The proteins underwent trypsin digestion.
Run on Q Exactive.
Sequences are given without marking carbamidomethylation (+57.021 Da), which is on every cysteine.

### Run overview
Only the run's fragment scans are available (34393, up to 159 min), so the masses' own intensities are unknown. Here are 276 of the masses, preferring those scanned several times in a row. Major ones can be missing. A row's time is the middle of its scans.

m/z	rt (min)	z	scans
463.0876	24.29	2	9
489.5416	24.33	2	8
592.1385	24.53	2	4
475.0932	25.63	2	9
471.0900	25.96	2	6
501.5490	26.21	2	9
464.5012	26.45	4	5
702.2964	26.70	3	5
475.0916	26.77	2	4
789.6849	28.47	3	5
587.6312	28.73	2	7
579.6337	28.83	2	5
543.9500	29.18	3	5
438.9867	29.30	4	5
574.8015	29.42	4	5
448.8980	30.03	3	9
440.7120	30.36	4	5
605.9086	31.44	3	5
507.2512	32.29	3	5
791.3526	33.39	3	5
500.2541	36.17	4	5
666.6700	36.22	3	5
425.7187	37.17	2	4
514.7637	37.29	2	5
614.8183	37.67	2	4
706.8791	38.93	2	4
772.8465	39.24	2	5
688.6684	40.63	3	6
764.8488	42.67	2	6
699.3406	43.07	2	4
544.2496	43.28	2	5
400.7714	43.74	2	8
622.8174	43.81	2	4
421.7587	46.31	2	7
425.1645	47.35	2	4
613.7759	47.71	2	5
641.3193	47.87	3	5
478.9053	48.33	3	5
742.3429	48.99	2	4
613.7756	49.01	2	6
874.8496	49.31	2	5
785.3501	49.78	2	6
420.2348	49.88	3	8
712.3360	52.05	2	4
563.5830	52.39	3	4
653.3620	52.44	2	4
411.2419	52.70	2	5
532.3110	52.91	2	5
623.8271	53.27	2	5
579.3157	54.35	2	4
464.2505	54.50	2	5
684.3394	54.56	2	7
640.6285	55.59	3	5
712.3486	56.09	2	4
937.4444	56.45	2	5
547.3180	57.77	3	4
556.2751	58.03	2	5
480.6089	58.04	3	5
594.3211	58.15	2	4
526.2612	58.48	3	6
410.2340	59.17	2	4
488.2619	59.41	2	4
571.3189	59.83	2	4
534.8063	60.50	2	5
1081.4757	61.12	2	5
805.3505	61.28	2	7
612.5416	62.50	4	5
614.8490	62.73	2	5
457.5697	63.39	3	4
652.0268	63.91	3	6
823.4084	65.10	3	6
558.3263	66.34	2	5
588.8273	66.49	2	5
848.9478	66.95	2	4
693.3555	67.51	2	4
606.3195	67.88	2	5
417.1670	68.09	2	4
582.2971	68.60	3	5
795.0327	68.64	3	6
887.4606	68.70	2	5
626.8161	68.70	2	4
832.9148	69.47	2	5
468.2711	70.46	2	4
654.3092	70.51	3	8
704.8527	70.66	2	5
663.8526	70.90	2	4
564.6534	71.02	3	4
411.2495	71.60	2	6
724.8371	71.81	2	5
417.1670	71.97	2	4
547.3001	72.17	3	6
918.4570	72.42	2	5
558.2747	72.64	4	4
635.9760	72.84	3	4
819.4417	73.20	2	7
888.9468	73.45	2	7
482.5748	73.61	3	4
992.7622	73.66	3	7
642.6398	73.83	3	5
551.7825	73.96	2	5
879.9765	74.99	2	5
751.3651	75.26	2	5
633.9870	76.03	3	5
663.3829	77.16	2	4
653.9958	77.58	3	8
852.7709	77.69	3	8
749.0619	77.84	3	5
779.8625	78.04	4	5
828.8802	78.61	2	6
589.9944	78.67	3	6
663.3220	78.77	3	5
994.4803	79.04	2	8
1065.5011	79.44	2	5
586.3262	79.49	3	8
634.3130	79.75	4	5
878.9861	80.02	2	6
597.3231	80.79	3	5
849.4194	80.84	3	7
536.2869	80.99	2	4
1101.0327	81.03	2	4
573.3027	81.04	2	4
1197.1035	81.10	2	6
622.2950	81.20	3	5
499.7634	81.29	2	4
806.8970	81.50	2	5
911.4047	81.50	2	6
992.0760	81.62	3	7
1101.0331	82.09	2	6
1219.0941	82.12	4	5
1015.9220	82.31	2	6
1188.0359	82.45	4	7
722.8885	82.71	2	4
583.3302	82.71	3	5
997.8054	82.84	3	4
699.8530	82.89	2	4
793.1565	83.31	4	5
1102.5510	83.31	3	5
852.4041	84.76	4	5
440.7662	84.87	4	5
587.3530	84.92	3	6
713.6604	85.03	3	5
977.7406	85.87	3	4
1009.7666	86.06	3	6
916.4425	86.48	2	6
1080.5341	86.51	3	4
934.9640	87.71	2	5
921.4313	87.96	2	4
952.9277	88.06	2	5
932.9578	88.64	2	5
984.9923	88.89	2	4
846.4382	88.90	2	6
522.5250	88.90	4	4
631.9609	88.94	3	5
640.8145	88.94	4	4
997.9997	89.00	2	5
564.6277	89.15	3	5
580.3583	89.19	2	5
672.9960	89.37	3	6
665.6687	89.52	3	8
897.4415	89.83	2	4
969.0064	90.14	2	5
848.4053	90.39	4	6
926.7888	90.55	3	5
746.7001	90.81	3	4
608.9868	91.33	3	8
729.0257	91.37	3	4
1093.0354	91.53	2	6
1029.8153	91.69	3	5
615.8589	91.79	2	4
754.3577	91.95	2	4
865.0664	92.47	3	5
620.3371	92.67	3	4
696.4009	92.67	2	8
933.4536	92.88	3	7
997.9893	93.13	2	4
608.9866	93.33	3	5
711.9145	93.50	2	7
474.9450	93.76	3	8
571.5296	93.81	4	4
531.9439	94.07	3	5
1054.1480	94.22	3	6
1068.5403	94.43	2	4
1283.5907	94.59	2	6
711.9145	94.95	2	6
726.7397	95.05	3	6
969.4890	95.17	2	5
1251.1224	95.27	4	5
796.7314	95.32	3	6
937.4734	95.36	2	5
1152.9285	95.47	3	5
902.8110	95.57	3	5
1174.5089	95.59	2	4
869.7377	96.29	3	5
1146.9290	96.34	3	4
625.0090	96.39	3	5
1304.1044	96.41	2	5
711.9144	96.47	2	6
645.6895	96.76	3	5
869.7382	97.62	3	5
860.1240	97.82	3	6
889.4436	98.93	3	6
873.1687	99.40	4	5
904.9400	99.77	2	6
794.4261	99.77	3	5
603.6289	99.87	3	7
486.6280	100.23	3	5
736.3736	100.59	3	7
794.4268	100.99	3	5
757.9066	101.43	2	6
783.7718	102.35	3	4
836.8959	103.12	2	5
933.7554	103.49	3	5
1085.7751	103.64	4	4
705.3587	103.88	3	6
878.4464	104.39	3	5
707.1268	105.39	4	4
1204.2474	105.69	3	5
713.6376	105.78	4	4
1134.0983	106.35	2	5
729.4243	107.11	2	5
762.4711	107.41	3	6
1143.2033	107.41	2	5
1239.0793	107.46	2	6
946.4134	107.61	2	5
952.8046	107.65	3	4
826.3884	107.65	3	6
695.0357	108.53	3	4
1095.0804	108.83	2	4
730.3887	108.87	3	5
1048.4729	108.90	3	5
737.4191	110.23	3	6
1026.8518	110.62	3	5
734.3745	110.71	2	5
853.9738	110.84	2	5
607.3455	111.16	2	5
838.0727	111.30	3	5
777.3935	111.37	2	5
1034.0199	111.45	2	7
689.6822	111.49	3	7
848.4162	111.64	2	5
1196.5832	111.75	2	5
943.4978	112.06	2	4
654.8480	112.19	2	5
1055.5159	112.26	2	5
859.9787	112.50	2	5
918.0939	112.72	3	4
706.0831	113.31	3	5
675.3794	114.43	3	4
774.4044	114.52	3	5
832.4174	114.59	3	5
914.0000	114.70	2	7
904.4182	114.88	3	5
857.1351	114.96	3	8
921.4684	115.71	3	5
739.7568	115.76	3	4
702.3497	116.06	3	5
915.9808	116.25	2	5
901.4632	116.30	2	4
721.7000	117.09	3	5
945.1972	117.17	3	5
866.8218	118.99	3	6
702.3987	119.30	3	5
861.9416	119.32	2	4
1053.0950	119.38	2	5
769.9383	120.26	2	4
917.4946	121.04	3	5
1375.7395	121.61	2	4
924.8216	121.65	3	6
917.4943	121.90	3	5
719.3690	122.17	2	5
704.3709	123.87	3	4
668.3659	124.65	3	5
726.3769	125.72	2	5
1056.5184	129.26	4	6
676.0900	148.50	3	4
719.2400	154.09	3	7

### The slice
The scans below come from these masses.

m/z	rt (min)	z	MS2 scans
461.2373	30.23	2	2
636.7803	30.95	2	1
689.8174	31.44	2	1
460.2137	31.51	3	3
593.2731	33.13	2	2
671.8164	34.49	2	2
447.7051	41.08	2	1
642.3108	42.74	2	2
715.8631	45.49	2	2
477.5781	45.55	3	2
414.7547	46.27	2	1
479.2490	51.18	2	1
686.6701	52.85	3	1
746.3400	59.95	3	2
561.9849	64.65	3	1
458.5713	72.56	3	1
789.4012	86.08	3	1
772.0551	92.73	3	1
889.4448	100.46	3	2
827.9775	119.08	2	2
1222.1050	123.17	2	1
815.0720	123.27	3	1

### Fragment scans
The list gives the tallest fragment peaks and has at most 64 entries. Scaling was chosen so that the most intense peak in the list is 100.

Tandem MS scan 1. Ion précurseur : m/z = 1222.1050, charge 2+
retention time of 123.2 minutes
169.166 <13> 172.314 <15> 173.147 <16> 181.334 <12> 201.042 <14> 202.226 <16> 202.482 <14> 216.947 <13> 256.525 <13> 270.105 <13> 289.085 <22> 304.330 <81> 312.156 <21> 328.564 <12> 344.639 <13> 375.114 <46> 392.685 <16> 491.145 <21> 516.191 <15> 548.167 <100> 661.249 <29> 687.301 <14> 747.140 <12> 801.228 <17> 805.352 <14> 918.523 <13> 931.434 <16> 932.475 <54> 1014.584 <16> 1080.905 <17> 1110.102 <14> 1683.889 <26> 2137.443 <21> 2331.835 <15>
Best hit: [Acetyl]-MDSDGIVPDVIDVLPTDIMEVK - probable
Ion assignments: [(932.475, "y8"), (1683.889, "y15"), (289.085, "b2"), (491.145, "b4"), (548.167, "b5"), (661.249, "b6"), (312.156, "internal-VPD"), (375.114, "internal-DSDG"), (687.301, "internal-PTDIME")]

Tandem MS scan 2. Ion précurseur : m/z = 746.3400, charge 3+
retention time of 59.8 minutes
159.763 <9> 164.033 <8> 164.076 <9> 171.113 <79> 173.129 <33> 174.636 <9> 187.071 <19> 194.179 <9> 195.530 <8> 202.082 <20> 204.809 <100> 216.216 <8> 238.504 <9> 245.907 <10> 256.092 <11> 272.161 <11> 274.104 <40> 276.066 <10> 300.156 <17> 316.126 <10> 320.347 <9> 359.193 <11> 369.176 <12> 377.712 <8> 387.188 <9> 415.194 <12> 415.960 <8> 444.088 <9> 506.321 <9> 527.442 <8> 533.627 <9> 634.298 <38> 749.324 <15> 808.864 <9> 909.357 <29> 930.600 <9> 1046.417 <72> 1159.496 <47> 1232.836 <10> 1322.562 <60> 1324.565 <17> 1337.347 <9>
Best hit: unidentified

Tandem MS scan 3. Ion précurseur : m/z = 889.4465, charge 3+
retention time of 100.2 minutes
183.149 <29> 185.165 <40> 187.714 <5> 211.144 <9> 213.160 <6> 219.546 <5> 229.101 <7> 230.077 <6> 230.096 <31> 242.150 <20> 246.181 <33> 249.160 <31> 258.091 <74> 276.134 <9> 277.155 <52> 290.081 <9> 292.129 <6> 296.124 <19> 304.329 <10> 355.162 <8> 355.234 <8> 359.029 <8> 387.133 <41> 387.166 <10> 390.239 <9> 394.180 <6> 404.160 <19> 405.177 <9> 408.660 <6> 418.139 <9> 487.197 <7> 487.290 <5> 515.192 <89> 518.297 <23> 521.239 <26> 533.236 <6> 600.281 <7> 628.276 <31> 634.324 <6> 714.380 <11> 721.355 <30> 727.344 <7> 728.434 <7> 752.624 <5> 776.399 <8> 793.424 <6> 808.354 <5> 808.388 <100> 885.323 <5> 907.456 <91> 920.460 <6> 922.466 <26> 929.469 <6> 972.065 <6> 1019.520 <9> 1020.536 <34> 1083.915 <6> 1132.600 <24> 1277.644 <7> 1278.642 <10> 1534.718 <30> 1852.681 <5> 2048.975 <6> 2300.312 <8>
Best hit: YLLQFQEPIPCEQLVSSLCDVK - secure
Ion assignments: [(246.181, "y2"), (521.239, "y4"), (634.324, "y5"), (721.355, "y6"), (808.388, "y7"), (907.456, "y8"), (1020.536, "y9"), (1277.644, "y11"), (1534.718, "y13"), (277.155, "b2"), (390.239, "b3"), (518.297, "b4"), (793.424, "b6"), (922.466, "b7"), (1019.520, "b8"), (1132.600, "b9"), (776.399, "b6-NH3"), (249.160, "a2"), (183.149, "internal-PI-CO"), (185.165, "internal-LV-CO"), (211.144, "internal-PI"), (213.160, "internal-LV"), (230.096, "internal-PC-CO"), (242.150, "internal-LQ"), (258.091, "internal-PC"), (276.134, "internal-QF"), (290.081, "internal-CE"), (355.162, "internal-QEP"), (355.234, "internal-LLQ"), (387.133, "internal-PCE"), (387.166, "internal-FQE-H2O"), (405.177, "internal-FQE"), (418.139, "internal-CEQ"), (515.192, "internal-PCEQ"), (533.236, "internal-QFQE"), (628.276, "internal-PCEQL"), (727.344, "internal-PCEQLV"), (1278.642, "y11 M+1")]

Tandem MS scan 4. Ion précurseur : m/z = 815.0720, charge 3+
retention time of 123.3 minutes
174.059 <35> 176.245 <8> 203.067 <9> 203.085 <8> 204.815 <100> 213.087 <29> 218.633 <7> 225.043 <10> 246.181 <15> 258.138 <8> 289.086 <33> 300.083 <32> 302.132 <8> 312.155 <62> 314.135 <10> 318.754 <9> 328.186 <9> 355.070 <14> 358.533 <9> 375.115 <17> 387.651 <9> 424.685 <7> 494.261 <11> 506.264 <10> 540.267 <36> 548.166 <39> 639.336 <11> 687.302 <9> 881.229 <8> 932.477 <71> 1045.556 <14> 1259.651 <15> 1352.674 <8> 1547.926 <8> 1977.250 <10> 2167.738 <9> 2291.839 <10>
The same neutral mass as scan 1, at another charge and at about the same time. Recurring here: scan 1's b2, b5 and y8.
Best hit: [Acetyl]-MDSDGIVPDVIDVLPTDIMEVK - probable
Ion assignments: [(246.181, "y2"), (506.264, "y4"), (932.477, "y8"), (1045.556, "y9"), (1259.651, "y11"), (174.059, "b1"), (289.086, "b2"), (548.166, "b5"), (312.155, "internal-VPD"), (314.135, "internal-PTD"), (328.186, "internal-DVI"), (375.115, "internal-DSDG"), (540.267, "internal-PDVID"), (639.336, "internal-PDVIDV"), (687.302, "internal-PTDIME")]

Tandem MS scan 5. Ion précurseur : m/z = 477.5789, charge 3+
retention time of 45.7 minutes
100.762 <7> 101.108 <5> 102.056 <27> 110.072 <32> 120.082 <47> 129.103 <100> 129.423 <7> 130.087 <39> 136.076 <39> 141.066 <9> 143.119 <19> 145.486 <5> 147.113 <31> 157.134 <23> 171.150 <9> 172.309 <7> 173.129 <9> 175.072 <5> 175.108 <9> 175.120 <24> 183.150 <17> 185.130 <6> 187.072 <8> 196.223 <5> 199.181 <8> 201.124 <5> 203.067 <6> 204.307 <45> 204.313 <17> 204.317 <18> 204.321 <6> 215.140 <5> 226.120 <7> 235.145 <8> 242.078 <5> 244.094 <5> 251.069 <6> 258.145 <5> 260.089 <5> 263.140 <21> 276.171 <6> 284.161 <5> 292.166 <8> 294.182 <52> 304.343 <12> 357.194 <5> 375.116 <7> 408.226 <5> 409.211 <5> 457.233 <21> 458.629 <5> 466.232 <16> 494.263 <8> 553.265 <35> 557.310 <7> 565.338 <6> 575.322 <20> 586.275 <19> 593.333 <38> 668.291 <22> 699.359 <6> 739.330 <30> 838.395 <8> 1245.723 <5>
Best hit: KYTTVVADSGDFK - secure
Ion assignments: [(147.113, "y1"), (294.182, "y2"), (409.211, "y3"), (466.232, "y4"), (553.265, "y5"), (668.291, "y6"), (739.330, "y7"), (838.395, "y8"), (292.166, "b2"), (494.263, "b4"), (593.333, "b5"), (129.103, "y1-H2O"), (130.087, "y1-NH3"), (276.171, "y2-H2O"), (575.322, "b5-H2O"), (101.108, "a1"), (565.338, "a5"), (242.078, "internal-DSG-H2O"), (260.089, "internal-DSG"), (375.116, "internal-DSGD"), (120.082, "Imm-F"), (136.076, "Imm-Y")]

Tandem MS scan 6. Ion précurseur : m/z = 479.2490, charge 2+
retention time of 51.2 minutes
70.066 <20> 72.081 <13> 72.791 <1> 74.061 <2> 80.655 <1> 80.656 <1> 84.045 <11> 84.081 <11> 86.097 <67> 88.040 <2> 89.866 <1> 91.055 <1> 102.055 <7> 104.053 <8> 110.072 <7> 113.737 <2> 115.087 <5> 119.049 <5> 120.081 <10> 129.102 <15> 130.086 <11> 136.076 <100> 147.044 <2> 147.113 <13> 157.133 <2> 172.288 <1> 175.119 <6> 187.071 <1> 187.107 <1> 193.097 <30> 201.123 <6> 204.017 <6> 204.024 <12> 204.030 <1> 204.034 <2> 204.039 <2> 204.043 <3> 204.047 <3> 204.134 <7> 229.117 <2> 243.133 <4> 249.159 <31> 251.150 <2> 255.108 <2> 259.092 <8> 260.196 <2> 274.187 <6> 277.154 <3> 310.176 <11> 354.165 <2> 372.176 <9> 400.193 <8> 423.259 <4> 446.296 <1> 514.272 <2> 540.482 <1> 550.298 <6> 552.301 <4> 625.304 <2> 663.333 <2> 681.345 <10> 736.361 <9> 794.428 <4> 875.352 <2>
Best hit: YIEELYK - secure
Ion assignments: [(147.113, "y1"), (310.176, "y2"), (423.259, "y3"), (552.301, "y4"), (681.345, "y5"), (794.428, "y6"), (277.154, "b2"), (129.102, "y1-H2O"), (130.086, "y1-NH3"), (663.333, "y5-H2O"), (249.159, "a2"), (243.133, "internal-IE"), (259.092, "internal-EE"), (354.165, "internal-IEE-H2O"), (372.176, "internal-IEE"), (84.045, "Imm-E-H2O"), (84.081, "Imm-K-NH3"), (86.097, "Imm-L/I"), (102.055, "Imm-E"), (136.076, "Imm-Y")]

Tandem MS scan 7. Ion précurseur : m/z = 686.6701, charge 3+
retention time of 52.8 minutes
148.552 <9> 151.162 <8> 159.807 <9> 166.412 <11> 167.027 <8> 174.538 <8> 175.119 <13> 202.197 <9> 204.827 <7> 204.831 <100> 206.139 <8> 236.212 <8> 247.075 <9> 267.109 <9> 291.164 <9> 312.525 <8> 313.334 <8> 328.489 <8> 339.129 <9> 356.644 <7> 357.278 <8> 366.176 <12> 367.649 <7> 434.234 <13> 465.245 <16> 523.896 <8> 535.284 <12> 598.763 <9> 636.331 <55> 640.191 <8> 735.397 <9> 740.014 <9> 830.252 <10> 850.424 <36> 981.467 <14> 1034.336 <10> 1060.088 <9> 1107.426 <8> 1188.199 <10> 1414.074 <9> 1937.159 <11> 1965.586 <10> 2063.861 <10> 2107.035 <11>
Best hit: EHVVLGGGQEAMDVTTTSAR - secure
Ion assignments: [(175.119, "y1"), (434.234, "y4"), (535.284, "y5"), (636.331, "y6"), (735.397, "y7"), (850.424, "y8"), (981.467, "y9"), (267.109, "b2"), (366.176, "b3"), (465.245, "b4")]

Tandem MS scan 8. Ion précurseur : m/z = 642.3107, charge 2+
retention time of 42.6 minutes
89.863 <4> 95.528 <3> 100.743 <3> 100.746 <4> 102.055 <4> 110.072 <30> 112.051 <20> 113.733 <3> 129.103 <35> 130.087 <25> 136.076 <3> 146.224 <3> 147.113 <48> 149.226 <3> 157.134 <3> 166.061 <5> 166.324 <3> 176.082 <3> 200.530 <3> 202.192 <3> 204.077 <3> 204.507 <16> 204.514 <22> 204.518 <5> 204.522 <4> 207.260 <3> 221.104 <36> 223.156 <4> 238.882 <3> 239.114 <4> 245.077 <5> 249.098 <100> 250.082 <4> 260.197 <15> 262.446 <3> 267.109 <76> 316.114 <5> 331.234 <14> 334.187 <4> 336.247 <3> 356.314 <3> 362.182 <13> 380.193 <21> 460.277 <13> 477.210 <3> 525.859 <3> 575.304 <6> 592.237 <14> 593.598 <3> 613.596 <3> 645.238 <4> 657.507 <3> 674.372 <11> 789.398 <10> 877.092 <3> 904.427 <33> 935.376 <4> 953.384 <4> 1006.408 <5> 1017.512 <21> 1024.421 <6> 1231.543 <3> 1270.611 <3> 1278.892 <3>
Best hit: EHIDDVDEAIK - secure
Ion assignments: [(147.113, "y1"), (260.197, "y2"), (331.234, "y3"), (460.277, "y4"), (575.304, "y5"), (674.372, "y6"), (789.398, "y7"), (904.427, "y8"), (1017.512, "y9"), (267.109, "b2"), (380.193, "b3"), (953.384, "b8"), (1024.421, "b9"), (129.103, "y1-H2O"), (130.087, "y1-NH3"), (249.098, "b2-H2O"), (362.182, "b3-H2O"), (477.210, "b4-H2O"), (592.237, "b5-H2O"), (935.376, "b8-H2O"), (1006.408, "b9-H2O"), (102.055, "a1"), (239.114, "a2"), (245.077, "internal-DE"), (316.114, "internal-DEA"), (110.072, "Imm-H")]

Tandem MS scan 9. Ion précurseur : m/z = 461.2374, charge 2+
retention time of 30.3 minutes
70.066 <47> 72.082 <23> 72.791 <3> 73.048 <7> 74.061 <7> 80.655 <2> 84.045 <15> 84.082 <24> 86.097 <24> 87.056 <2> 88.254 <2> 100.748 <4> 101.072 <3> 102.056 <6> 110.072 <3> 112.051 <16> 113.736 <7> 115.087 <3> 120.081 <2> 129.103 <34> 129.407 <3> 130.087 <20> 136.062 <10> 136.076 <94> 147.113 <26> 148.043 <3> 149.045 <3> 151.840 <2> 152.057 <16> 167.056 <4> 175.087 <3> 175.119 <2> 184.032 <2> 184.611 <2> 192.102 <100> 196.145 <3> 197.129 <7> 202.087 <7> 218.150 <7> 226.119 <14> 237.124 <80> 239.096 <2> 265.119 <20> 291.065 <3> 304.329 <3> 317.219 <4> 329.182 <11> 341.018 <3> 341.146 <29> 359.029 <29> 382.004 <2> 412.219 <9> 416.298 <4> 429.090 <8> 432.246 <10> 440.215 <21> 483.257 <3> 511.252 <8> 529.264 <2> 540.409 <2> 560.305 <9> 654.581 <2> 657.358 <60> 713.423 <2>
Best hit: YTPQDVAK - secure
Ion assignments: [(147.113, "y1"), (218.150, "y2"), (317.219, "y3"), (432.246, "y4"), (560.305, "y5"), (657.358, "y6"), (329.182, "y6++"), (265.119, "b2"), (129.103, "y1-H2O"), (130.087, "y1-NH3"), (237.124, "a2"), (226.119, "internal-PQ"), (341.146, "internal-PQD"), (440.215, "internal-PQDV"), (511.252, "internal-PQDVA"), (70.066, "Imm-P"), (72.082, "Imm-V"), (74.061, "Imm-T"), (84.045, "Imm-Q-NH3"), (84.082, "Imm-K-NH3"), (101.072, "Imm-Q"), (136.076, "Imm-Y")]

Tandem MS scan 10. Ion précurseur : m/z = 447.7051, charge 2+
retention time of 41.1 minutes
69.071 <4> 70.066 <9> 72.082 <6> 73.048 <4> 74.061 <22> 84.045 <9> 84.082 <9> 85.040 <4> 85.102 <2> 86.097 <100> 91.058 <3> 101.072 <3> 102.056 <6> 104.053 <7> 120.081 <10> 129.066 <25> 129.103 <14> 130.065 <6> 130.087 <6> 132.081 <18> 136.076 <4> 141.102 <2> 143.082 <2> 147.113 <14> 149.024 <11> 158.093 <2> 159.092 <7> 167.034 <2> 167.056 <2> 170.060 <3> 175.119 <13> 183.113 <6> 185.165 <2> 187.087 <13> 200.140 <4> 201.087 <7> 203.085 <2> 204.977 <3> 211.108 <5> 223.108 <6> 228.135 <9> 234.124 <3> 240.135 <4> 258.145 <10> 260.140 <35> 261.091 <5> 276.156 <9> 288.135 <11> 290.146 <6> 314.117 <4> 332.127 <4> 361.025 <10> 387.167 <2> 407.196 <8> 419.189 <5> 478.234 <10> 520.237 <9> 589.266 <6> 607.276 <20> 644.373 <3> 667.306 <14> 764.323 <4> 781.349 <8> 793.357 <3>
Best hit: TWEAMEK - secure
Ion assignments: [(147.113, "y1"), (276.156, "y2"), (407.196, "y3"), (478.234, "y4"), (607.276, "y5"), (793.357, "y6"), (288.135, "b2"), (129.103, "y1-H2O"), (130.087, "y1-NH3"), (258.145, "y2-H2O"), (589.266, "y5-H2O"), (74.061, "a1"), (260.140, "a2"), (314.117, "internal-EAM-H2O"), (332.127, "internal-EAM"), (387.167, "internal-WEA"), (84.045, "Imm-E-H2O"), (84.082, "Imm-K-NH3"), (102.056, "Imm-E"), (104.053, "Imm-M"), (159.092, "Imm-W")]

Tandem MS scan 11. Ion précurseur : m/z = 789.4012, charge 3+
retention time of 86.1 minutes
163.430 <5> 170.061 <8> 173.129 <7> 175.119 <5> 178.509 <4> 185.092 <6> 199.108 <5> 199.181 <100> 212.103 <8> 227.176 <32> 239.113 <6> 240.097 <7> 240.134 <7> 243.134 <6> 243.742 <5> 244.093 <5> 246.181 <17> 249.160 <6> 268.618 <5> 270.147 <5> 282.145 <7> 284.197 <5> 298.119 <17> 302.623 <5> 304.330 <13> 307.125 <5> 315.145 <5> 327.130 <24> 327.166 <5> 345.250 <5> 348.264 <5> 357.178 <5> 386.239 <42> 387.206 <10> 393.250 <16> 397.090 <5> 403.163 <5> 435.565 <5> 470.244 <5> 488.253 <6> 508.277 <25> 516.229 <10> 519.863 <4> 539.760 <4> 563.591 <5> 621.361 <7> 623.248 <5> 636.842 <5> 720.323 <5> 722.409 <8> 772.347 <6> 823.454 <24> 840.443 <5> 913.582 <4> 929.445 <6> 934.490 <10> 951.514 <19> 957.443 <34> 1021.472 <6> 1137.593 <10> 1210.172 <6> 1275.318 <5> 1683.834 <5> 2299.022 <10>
Best hit: LIGSSPTTTDQQWQTTLDFVK - secure
Ion assignments: [(246.181, "y2"), (393.250, "y3"), (508.277, "y4"), (621.361, "y5"), (722.409, "y6"), (823.454, "y7"), (951.514, "y8"), (1137.593, "y9"), (227.176, "b2"), (284.197, "b3"), (934.490, "y8-NH3"), (840.443, "b9-H2O"), (199.181, "a2"), (185.092, "internal-SP"), (199.108, "internal-PT"), (244.093, "internal-DQ"), (315.145, "internal-QW"), (516.229, "internal-PTTTD")]

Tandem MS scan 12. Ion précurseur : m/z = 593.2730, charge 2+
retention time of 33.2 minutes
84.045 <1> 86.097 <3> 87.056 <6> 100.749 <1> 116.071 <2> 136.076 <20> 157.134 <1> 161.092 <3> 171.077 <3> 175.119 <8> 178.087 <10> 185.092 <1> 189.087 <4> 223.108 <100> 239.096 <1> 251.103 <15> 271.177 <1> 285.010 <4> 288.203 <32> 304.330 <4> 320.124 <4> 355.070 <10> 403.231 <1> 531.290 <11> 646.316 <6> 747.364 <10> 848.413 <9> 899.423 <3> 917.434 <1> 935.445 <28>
Best hit: SYSTTDQDLR - secure
Ion assignments: [(175.119, "y1"), (288.203, "y2"), (403.231, "y3"), (531.290, "y4"), (646.316, "y5"), (747.364, "y6"), (848.413, "y7"), (935.445, "y8"), (251.103, "b2"), (271.177, "y2-NH3"), (917.434, "y8-H2O"), (320.124, "b3-H2O"), (223.108, "a2"), (161.092, "internal-ST-CO"), (171.077, "internal-ST-H2O"), (189.087, "internal-ST"), (84.045, "Imm-Q-NH3"), (86.097, "Imm-L/I"), (136.076, "Imm-Y")]

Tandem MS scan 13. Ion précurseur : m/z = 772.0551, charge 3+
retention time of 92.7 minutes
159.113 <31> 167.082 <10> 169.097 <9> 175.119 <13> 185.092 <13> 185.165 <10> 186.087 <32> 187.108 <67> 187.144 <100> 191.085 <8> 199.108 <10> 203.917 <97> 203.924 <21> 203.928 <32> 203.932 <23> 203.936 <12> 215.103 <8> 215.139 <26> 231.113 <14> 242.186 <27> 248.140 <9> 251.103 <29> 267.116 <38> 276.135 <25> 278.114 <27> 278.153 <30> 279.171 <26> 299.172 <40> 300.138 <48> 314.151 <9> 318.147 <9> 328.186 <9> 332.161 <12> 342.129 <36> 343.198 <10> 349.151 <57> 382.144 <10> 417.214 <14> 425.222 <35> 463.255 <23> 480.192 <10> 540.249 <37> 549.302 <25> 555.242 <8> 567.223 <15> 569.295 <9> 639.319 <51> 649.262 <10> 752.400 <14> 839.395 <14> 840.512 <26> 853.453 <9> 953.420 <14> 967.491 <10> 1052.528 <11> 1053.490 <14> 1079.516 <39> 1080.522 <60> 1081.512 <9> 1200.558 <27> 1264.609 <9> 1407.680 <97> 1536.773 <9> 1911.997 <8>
Best hit: VSMYNAIKPEDVNTLVDFMK - secure
Ion assignments: [(278.153, "y2"), (425.222, "y3"), (540.249, "y4"), (639.319, "y5"), (752.400, "y6"), (853.453, "y7"), (967.491, "y8"), (1407.680, "y12"), (187.108, "b2"), (318.147, "b3"), (169.097, "b2-H2O"), (300.138, "b3-H2O"), (649.262, "b6-NH3"), (159.113, "a2"), (299.172, "internal-NAI"), (328.186, "internal-LVD"), (342.129, "internal-PED"), (349.151, "internal-YNA"), (382.144, "internal-SMY"), (480.192, "internal-MYNA"), (555.242, "internal-PEDVN")]

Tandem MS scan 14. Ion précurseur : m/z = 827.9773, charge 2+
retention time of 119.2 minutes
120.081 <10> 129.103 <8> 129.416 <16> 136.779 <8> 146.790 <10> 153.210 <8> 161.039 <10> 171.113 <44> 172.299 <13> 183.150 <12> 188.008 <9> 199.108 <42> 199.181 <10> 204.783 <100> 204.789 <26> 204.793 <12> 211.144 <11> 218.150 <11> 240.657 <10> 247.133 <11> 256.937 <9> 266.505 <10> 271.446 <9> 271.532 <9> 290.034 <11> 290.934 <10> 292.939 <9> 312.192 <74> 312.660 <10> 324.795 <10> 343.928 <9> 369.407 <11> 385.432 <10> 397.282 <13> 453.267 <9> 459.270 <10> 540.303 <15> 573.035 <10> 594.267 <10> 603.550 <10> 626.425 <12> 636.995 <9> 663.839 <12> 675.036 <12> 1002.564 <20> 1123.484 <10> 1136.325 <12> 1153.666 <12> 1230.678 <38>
Best hit: TPLIDLMQDALILAK - probable
Ion assignments: [(218.150, "y2"), (1002.564, "y9"), (1230.678, "y11"), (199.108, "b2"), (312.192, "b3"), (540.303, "b5"), (129.103, "y1-H2O"), (171.113, "a2")]

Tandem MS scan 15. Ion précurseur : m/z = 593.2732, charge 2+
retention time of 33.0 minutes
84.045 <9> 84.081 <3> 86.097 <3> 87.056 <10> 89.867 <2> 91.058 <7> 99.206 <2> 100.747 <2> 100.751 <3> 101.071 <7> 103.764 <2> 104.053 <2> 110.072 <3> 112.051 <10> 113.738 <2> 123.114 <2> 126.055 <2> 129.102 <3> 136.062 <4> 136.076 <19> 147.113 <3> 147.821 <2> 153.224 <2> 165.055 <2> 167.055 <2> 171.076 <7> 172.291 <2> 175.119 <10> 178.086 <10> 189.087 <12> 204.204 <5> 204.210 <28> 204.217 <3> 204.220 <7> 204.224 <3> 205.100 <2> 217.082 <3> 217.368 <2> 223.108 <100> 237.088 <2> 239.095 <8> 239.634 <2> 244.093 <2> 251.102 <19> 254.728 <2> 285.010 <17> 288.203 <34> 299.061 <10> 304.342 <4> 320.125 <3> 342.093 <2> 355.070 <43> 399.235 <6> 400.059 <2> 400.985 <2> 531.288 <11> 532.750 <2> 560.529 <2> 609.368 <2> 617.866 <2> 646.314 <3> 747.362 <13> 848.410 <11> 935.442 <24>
Same precursor as scan 12 and at about the same time. Recurring here: that scan's b2, y1, y2, y4, y5, y6, y7 and y8.
Best hit: SYSTTDQDLR - secure
Ion assignments: [(175.119, "y1"), (288.203, "y2"), (531.288, "y4"), (646.314, "y5"), (747.362, "y6"), (848.410, "y7"), (935.442, "y8"), (251.102, "b2"), (320.125, "b3-H2O"), (223.108, "a2"), (171.076, "internal-ST-H2O"), (189.087, "internal-ST"), (217.082, "internal-TD"), (244.093, "internal-DQ"), (84.045, "Imm-Q-NH3"), (86.097, "Imm-L/I"), (101.071, "Imm-Q"), (136.076, "Imm-Y")]

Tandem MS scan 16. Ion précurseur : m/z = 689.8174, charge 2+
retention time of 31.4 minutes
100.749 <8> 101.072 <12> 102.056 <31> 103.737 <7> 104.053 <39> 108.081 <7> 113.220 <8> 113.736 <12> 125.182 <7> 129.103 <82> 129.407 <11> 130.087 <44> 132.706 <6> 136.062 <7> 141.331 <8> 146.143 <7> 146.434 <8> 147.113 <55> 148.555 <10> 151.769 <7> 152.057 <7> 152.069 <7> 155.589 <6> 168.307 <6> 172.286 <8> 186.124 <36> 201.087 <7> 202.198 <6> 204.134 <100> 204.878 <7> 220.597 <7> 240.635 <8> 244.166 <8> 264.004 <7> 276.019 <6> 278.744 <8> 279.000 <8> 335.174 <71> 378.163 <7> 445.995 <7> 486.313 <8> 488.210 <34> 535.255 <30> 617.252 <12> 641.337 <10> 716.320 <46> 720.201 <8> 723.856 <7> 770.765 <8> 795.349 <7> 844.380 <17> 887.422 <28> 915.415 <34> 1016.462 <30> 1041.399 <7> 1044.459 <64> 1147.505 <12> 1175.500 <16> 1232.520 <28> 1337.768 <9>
Best hit: RSEDEVQAEMGK - secure
Ion assignments: [(147.113, "y1"), (204.134, "y2"), (335.174, "y3"), (535.255, "y5"), (488.210, "b4"), (617.252, "b5"), (716.320, "b6"), (844.380, "b7"), (915.415, "b8"), (1044.459, "b9"), (1175.500, "b10"), (1232.520, "b11"), (129.103, "y1-H2O"), (130.087, "y1-NH3"), (186.124, "y2-H2O"), (887.422, "a8"), (1016.462, "a9"), (1147.505, "a10"), (201.087, "internal-AE"), (101.072, "Imm-Q"), (102.056, "Imm-E"), (104.053, "Imm-M")]

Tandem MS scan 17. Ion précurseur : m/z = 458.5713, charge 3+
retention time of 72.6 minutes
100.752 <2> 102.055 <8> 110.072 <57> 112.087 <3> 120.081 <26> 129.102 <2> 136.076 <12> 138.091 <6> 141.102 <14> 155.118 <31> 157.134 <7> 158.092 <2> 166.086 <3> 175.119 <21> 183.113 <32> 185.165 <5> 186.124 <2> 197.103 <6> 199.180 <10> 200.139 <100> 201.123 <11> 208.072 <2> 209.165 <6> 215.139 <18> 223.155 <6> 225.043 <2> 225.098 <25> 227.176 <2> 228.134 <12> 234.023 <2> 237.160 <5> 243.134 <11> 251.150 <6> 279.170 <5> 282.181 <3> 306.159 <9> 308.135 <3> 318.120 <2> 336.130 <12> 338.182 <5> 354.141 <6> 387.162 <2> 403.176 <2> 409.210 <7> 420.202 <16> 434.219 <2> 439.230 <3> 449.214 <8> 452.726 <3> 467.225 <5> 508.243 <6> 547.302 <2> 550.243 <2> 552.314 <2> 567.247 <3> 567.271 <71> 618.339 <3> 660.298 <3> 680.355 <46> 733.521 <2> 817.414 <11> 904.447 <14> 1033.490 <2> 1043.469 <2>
Best hit: NLLESHIFNMR - secure
Ion assignments: [(175.119, "y1"), (306.159, "y2"), (420.202, "y3"), (567.271, "y4"), (680.355, "y5"), (817.414, "y6"), (409.210, "y6++"), (904.447, "y7"), (452.726, "y7++"), (1033.490, "y8"), (228.134, "b2"), (158.092, "y1-NH3"), (403.176, "y3-NH3"), (550.243, "y4-NH3"), (508.243, "y8-H2O++"), (200.139, "a2"), (197.103, "internal-SH-CO"), (199.180, "internal-LL-CO"), (215.139, "internal-LE-CO"), (223.155, "internal-HI-CO"), (225.098, "internal-SH"), (227.176, "internal-LL"), (243.134, "internal-LE"), (251.150, "internal-HI"), (336.130, "internal-ESH-H2O"), (338.182, "internal-SHI"), (354.141, "internal-ESH"), (467.225, "internal-LESH"), (102.055, "Imm-E"), (110.072, "Imm-H"), (112.087, "Imm-R-NH3"), (120.081, "Imm-F")]

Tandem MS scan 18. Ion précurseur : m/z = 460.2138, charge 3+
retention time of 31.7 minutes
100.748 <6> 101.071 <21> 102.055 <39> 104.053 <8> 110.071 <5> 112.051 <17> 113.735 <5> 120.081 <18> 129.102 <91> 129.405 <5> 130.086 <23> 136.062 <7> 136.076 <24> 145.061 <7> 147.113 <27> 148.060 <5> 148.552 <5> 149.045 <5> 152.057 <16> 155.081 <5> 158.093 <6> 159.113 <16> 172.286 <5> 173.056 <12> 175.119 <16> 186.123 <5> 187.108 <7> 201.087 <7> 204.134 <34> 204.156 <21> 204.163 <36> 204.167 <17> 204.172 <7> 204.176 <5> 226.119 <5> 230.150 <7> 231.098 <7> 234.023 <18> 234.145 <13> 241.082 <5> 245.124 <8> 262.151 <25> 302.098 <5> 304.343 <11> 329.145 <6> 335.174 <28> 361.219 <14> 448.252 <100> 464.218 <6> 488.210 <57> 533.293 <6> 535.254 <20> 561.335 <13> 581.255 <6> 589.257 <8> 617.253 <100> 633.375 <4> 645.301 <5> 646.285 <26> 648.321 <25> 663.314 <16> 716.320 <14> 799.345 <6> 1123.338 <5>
The same neutral mass as scan 16, at another charge and at about the same time. Recurring here: that scan's b4, b5, b6, y1, y2, y3 and y5.
Best hit: RSEDEVQAEMGK - secure
Ion assignments: [(147.113, "y1"), (204.134, "y2"), (335.174, "y3"), (464.218, "y4"), (535.254, "y5"), (663.314, "y6"), (488.210, "b4"), (617.253, "b5"), (716.320, "b6"), (129.102, "y1-H2O"), (130.086, "y1-NH3"), (186.123, "y2-H2O"), (187.108, "y2-NH3"), (645.301, "y6-H2O"), (646.285, "y6-NH3"), (589.257, "a5"), (329.145, "internal-QAE"), (101.071, "Imm-Q"), (102.055, "Imm-E"), (104.053, "Imm-M")]

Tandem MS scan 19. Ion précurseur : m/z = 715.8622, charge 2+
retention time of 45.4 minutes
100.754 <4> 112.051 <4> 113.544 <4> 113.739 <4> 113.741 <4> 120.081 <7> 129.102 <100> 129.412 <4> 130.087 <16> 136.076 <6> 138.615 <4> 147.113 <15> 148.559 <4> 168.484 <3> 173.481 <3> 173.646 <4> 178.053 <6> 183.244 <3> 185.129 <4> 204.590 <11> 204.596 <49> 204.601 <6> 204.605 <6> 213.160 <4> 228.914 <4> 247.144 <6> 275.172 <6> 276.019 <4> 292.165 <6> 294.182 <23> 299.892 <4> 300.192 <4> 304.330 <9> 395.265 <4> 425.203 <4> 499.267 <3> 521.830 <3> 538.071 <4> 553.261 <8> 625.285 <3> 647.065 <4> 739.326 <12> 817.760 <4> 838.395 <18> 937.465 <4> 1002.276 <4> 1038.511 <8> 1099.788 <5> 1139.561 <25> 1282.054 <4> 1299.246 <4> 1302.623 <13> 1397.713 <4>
Same neutral mass as scan 5, in a different charge state and at about the same time. Shared peaks include that scan's b2, y1, y2, y5, y7 and y8.
Best hit: KYTTVVADSGDFK - secure
Ion assignments: [(147.113, "y1"), (294.182, "y2"), (553.261, "y5"), (739.326, "y7"), (838.395, "y8"), (937.465, "y9"), (1038.511, "y10"), (1139.561, "y11"), (1302.623, "y12"), (292.165, "b2"), (129.102, "y1-H2O"), (130.087, "y1-NH3"), (300.192, "internal-TVV"), (120.081, "Imm-F"), (136.076, "Imm-Y")]

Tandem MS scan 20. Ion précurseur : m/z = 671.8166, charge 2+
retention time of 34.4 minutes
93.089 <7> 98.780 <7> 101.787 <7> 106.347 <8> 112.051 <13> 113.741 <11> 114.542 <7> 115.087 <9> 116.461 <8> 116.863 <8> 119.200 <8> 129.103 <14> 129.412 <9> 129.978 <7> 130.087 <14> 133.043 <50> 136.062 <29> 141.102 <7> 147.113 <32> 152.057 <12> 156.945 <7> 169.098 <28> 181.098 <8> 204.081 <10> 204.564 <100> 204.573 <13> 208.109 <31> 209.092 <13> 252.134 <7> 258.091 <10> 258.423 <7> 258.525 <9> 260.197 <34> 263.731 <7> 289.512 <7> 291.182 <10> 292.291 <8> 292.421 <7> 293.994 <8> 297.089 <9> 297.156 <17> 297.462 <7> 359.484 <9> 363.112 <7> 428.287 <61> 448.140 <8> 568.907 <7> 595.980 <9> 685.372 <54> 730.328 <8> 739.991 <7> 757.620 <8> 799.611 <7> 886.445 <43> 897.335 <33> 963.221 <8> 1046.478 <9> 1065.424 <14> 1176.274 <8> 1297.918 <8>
Best hit: QPACGGSPCPALK - secure
Ion assignments: [(147.113, "y1"), (260.197, "y2"), (428.287, "y4"), (685.372, "y6"), (886.445, "y9"), (1046.478, "y10"), (297.156, "b3"), (129.103, "y1-H2O"), (130.087, "y1-NH3"), (208.109, "b2-H2O"), (209.092, "b2-NH3"), (897.335, "b9-H2O"), (1065.424, "b11-H2O"), (133.043, "Imm-C(cam)")]

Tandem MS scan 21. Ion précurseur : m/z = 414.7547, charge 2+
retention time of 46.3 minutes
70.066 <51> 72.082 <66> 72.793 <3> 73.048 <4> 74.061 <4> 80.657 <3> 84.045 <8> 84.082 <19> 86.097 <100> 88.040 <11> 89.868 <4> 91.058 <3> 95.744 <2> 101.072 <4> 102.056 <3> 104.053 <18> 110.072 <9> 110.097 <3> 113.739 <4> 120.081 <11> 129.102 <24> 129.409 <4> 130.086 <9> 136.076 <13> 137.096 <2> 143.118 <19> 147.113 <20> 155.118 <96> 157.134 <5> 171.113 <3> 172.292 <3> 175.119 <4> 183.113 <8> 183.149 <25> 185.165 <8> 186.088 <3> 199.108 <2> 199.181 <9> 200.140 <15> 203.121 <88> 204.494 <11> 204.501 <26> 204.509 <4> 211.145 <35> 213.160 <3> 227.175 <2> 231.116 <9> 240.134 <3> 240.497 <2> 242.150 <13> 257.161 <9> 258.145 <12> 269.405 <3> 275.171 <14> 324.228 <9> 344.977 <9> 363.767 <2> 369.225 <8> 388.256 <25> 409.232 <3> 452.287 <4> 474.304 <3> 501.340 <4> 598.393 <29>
Best hit: VMPIIQK - secure
Ion assignments: [(147.113, "y1"), (275.171, "y2"), (388.256, "y3"), (501.340, "y4"), (598.393, "y5"), (231.116, "b2"), (129.102, "y1-H2O"), (130.086, "y1-NH3"), (257.161, "y2-H2O"), (258.145, "y2-NH3"), (203.121, "a2"), (183.149, "internal-PI-CO"), (199.181, "internal-II-CO"), (211.145, "internal-PI"), (227.175, "internal-II"), (242.150, "internal-IQ"), (324.228, "internal-PII"), (452.287, "internal-PIIQ"), (70.066, "Imm-P"), (72.082, "Imm-V"), (84.045, "Imm-Q-NH3"), (84.082, "Imm-K-NH3"), (86.097, "Imm-L/I"), (101.072, "Imm-Q"), (104.053, "Imm-M")]

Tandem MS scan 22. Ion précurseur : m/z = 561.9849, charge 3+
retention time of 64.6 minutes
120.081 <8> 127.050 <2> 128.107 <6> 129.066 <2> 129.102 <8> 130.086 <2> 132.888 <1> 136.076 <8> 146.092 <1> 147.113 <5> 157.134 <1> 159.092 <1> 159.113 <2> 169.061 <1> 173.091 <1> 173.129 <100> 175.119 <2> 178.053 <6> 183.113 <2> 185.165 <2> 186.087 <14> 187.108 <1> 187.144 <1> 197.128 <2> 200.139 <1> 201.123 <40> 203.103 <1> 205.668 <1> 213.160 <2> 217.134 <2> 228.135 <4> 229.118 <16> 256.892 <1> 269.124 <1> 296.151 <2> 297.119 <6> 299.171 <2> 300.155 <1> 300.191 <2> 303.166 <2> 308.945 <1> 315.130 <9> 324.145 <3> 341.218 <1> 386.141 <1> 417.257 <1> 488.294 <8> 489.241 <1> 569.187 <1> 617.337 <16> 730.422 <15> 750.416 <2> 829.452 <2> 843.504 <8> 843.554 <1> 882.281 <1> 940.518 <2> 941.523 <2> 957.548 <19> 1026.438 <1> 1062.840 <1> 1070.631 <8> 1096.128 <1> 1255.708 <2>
Best hit: SIVEGQINLLEANRK - secure
Ion assignments: [(147.113, "y1"), (417.257, "y3"), (488.294, "y4"), (617.337, "y5"), (730.422, "y6"), (843.504, "y7"), (957.548, "y8"), (1070.631, "y9"), (1255.708, "y11"), (201.123, "b2"), (300.191, "b3"), (129.102, "y1-H2O"), (130.086, "y1-NH3"), (940.518, "y8-NH3"), (183.113, "b2-H2O"), (173.129, "a2"), (185.165, "internal-IV-CO"), (186.087, "internal-GQ"), (200.139, "internal-IN-CO"), (213.160, "internal-IV"), (228.135, "internal-IN"), (229.118, "internal-VE"), (297.119, "internal-EGQ-H2O"), (299.171, "internal-GQI"), (315.130, "internal-EGQ"), (341.218, "internal-INL"), (941.523, "y8-NH3 M+1")]

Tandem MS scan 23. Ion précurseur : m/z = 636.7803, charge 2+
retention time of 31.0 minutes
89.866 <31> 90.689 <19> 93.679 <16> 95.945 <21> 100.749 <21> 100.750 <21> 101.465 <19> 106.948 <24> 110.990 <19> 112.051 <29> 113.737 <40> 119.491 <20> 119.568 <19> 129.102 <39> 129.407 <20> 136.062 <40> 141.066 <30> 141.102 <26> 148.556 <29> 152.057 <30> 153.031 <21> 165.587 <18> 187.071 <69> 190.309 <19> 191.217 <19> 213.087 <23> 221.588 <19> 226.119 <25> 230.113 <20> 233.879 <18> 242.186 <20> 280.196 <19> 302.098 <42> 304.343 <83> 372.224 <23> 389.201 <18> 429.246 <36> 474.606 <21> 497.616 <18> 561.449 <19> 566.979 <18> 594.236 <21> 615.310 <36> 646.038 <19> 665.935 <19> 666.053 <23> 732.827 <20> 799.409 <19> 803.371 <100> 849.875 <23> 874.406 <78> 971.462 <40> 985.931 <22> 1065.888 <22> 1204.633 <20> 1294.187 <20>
Best hit: ADDPAGMGEGPQK - secure
Ion assignments: [(372.224, "y3"), (429.246, "y4"), (615.310, "y6"), (803.371, "y8"), (874.406, "y9"), (971.462, "y10"), (187.071, "b2"), (302.098, "b3"), (129.102, "y1-H2O"), (226.119, "internal-PAG")]

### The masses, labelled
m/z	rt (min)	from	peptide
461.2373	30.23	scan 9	YTPQDVAK
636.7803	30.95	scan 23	ADDPAGMGEGPQK
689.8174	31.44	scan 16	RSEDEVQAEMGK
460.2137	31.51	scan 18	RSEDEVQAEMGK
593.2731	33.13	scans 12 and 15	SYSTTDQDLR
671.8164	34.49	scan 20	QPACGGSPCPALK
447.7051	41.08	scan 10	TWEAMEK
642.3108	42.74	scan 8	EHIDDVDEAIK
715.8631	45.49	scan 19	KYTTVVADSGDFK
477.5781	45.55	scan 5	KYTTVVADSGDFK
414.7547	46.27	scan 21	VMPIIQK
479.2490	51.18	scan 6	YIEELYK
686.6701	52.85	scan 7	EHVVLGGGQEAMDVTTTSAR
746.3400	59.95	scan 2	not assigned
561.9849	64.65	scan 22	SIVEGQINLLEANRK
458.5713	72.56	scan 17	NLLESHIFNMR
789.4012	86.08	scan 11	LIGSSPTTTDQQWQTTLDFVK
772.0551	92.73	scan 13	VSMYNAIKPEDVNTLVDFMK
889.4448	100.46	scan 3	YLLQFQEPIPCEQLVSSLCDVK
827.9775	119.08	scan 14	TPLIDLMQDALILAK
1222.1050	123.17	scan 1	[Acetyl]-MDSDGIVPDVIDVLPTDIMEVK
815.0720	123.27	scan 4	[Acetyl]-MDSDGIVPDVIDVLPTDIMEVK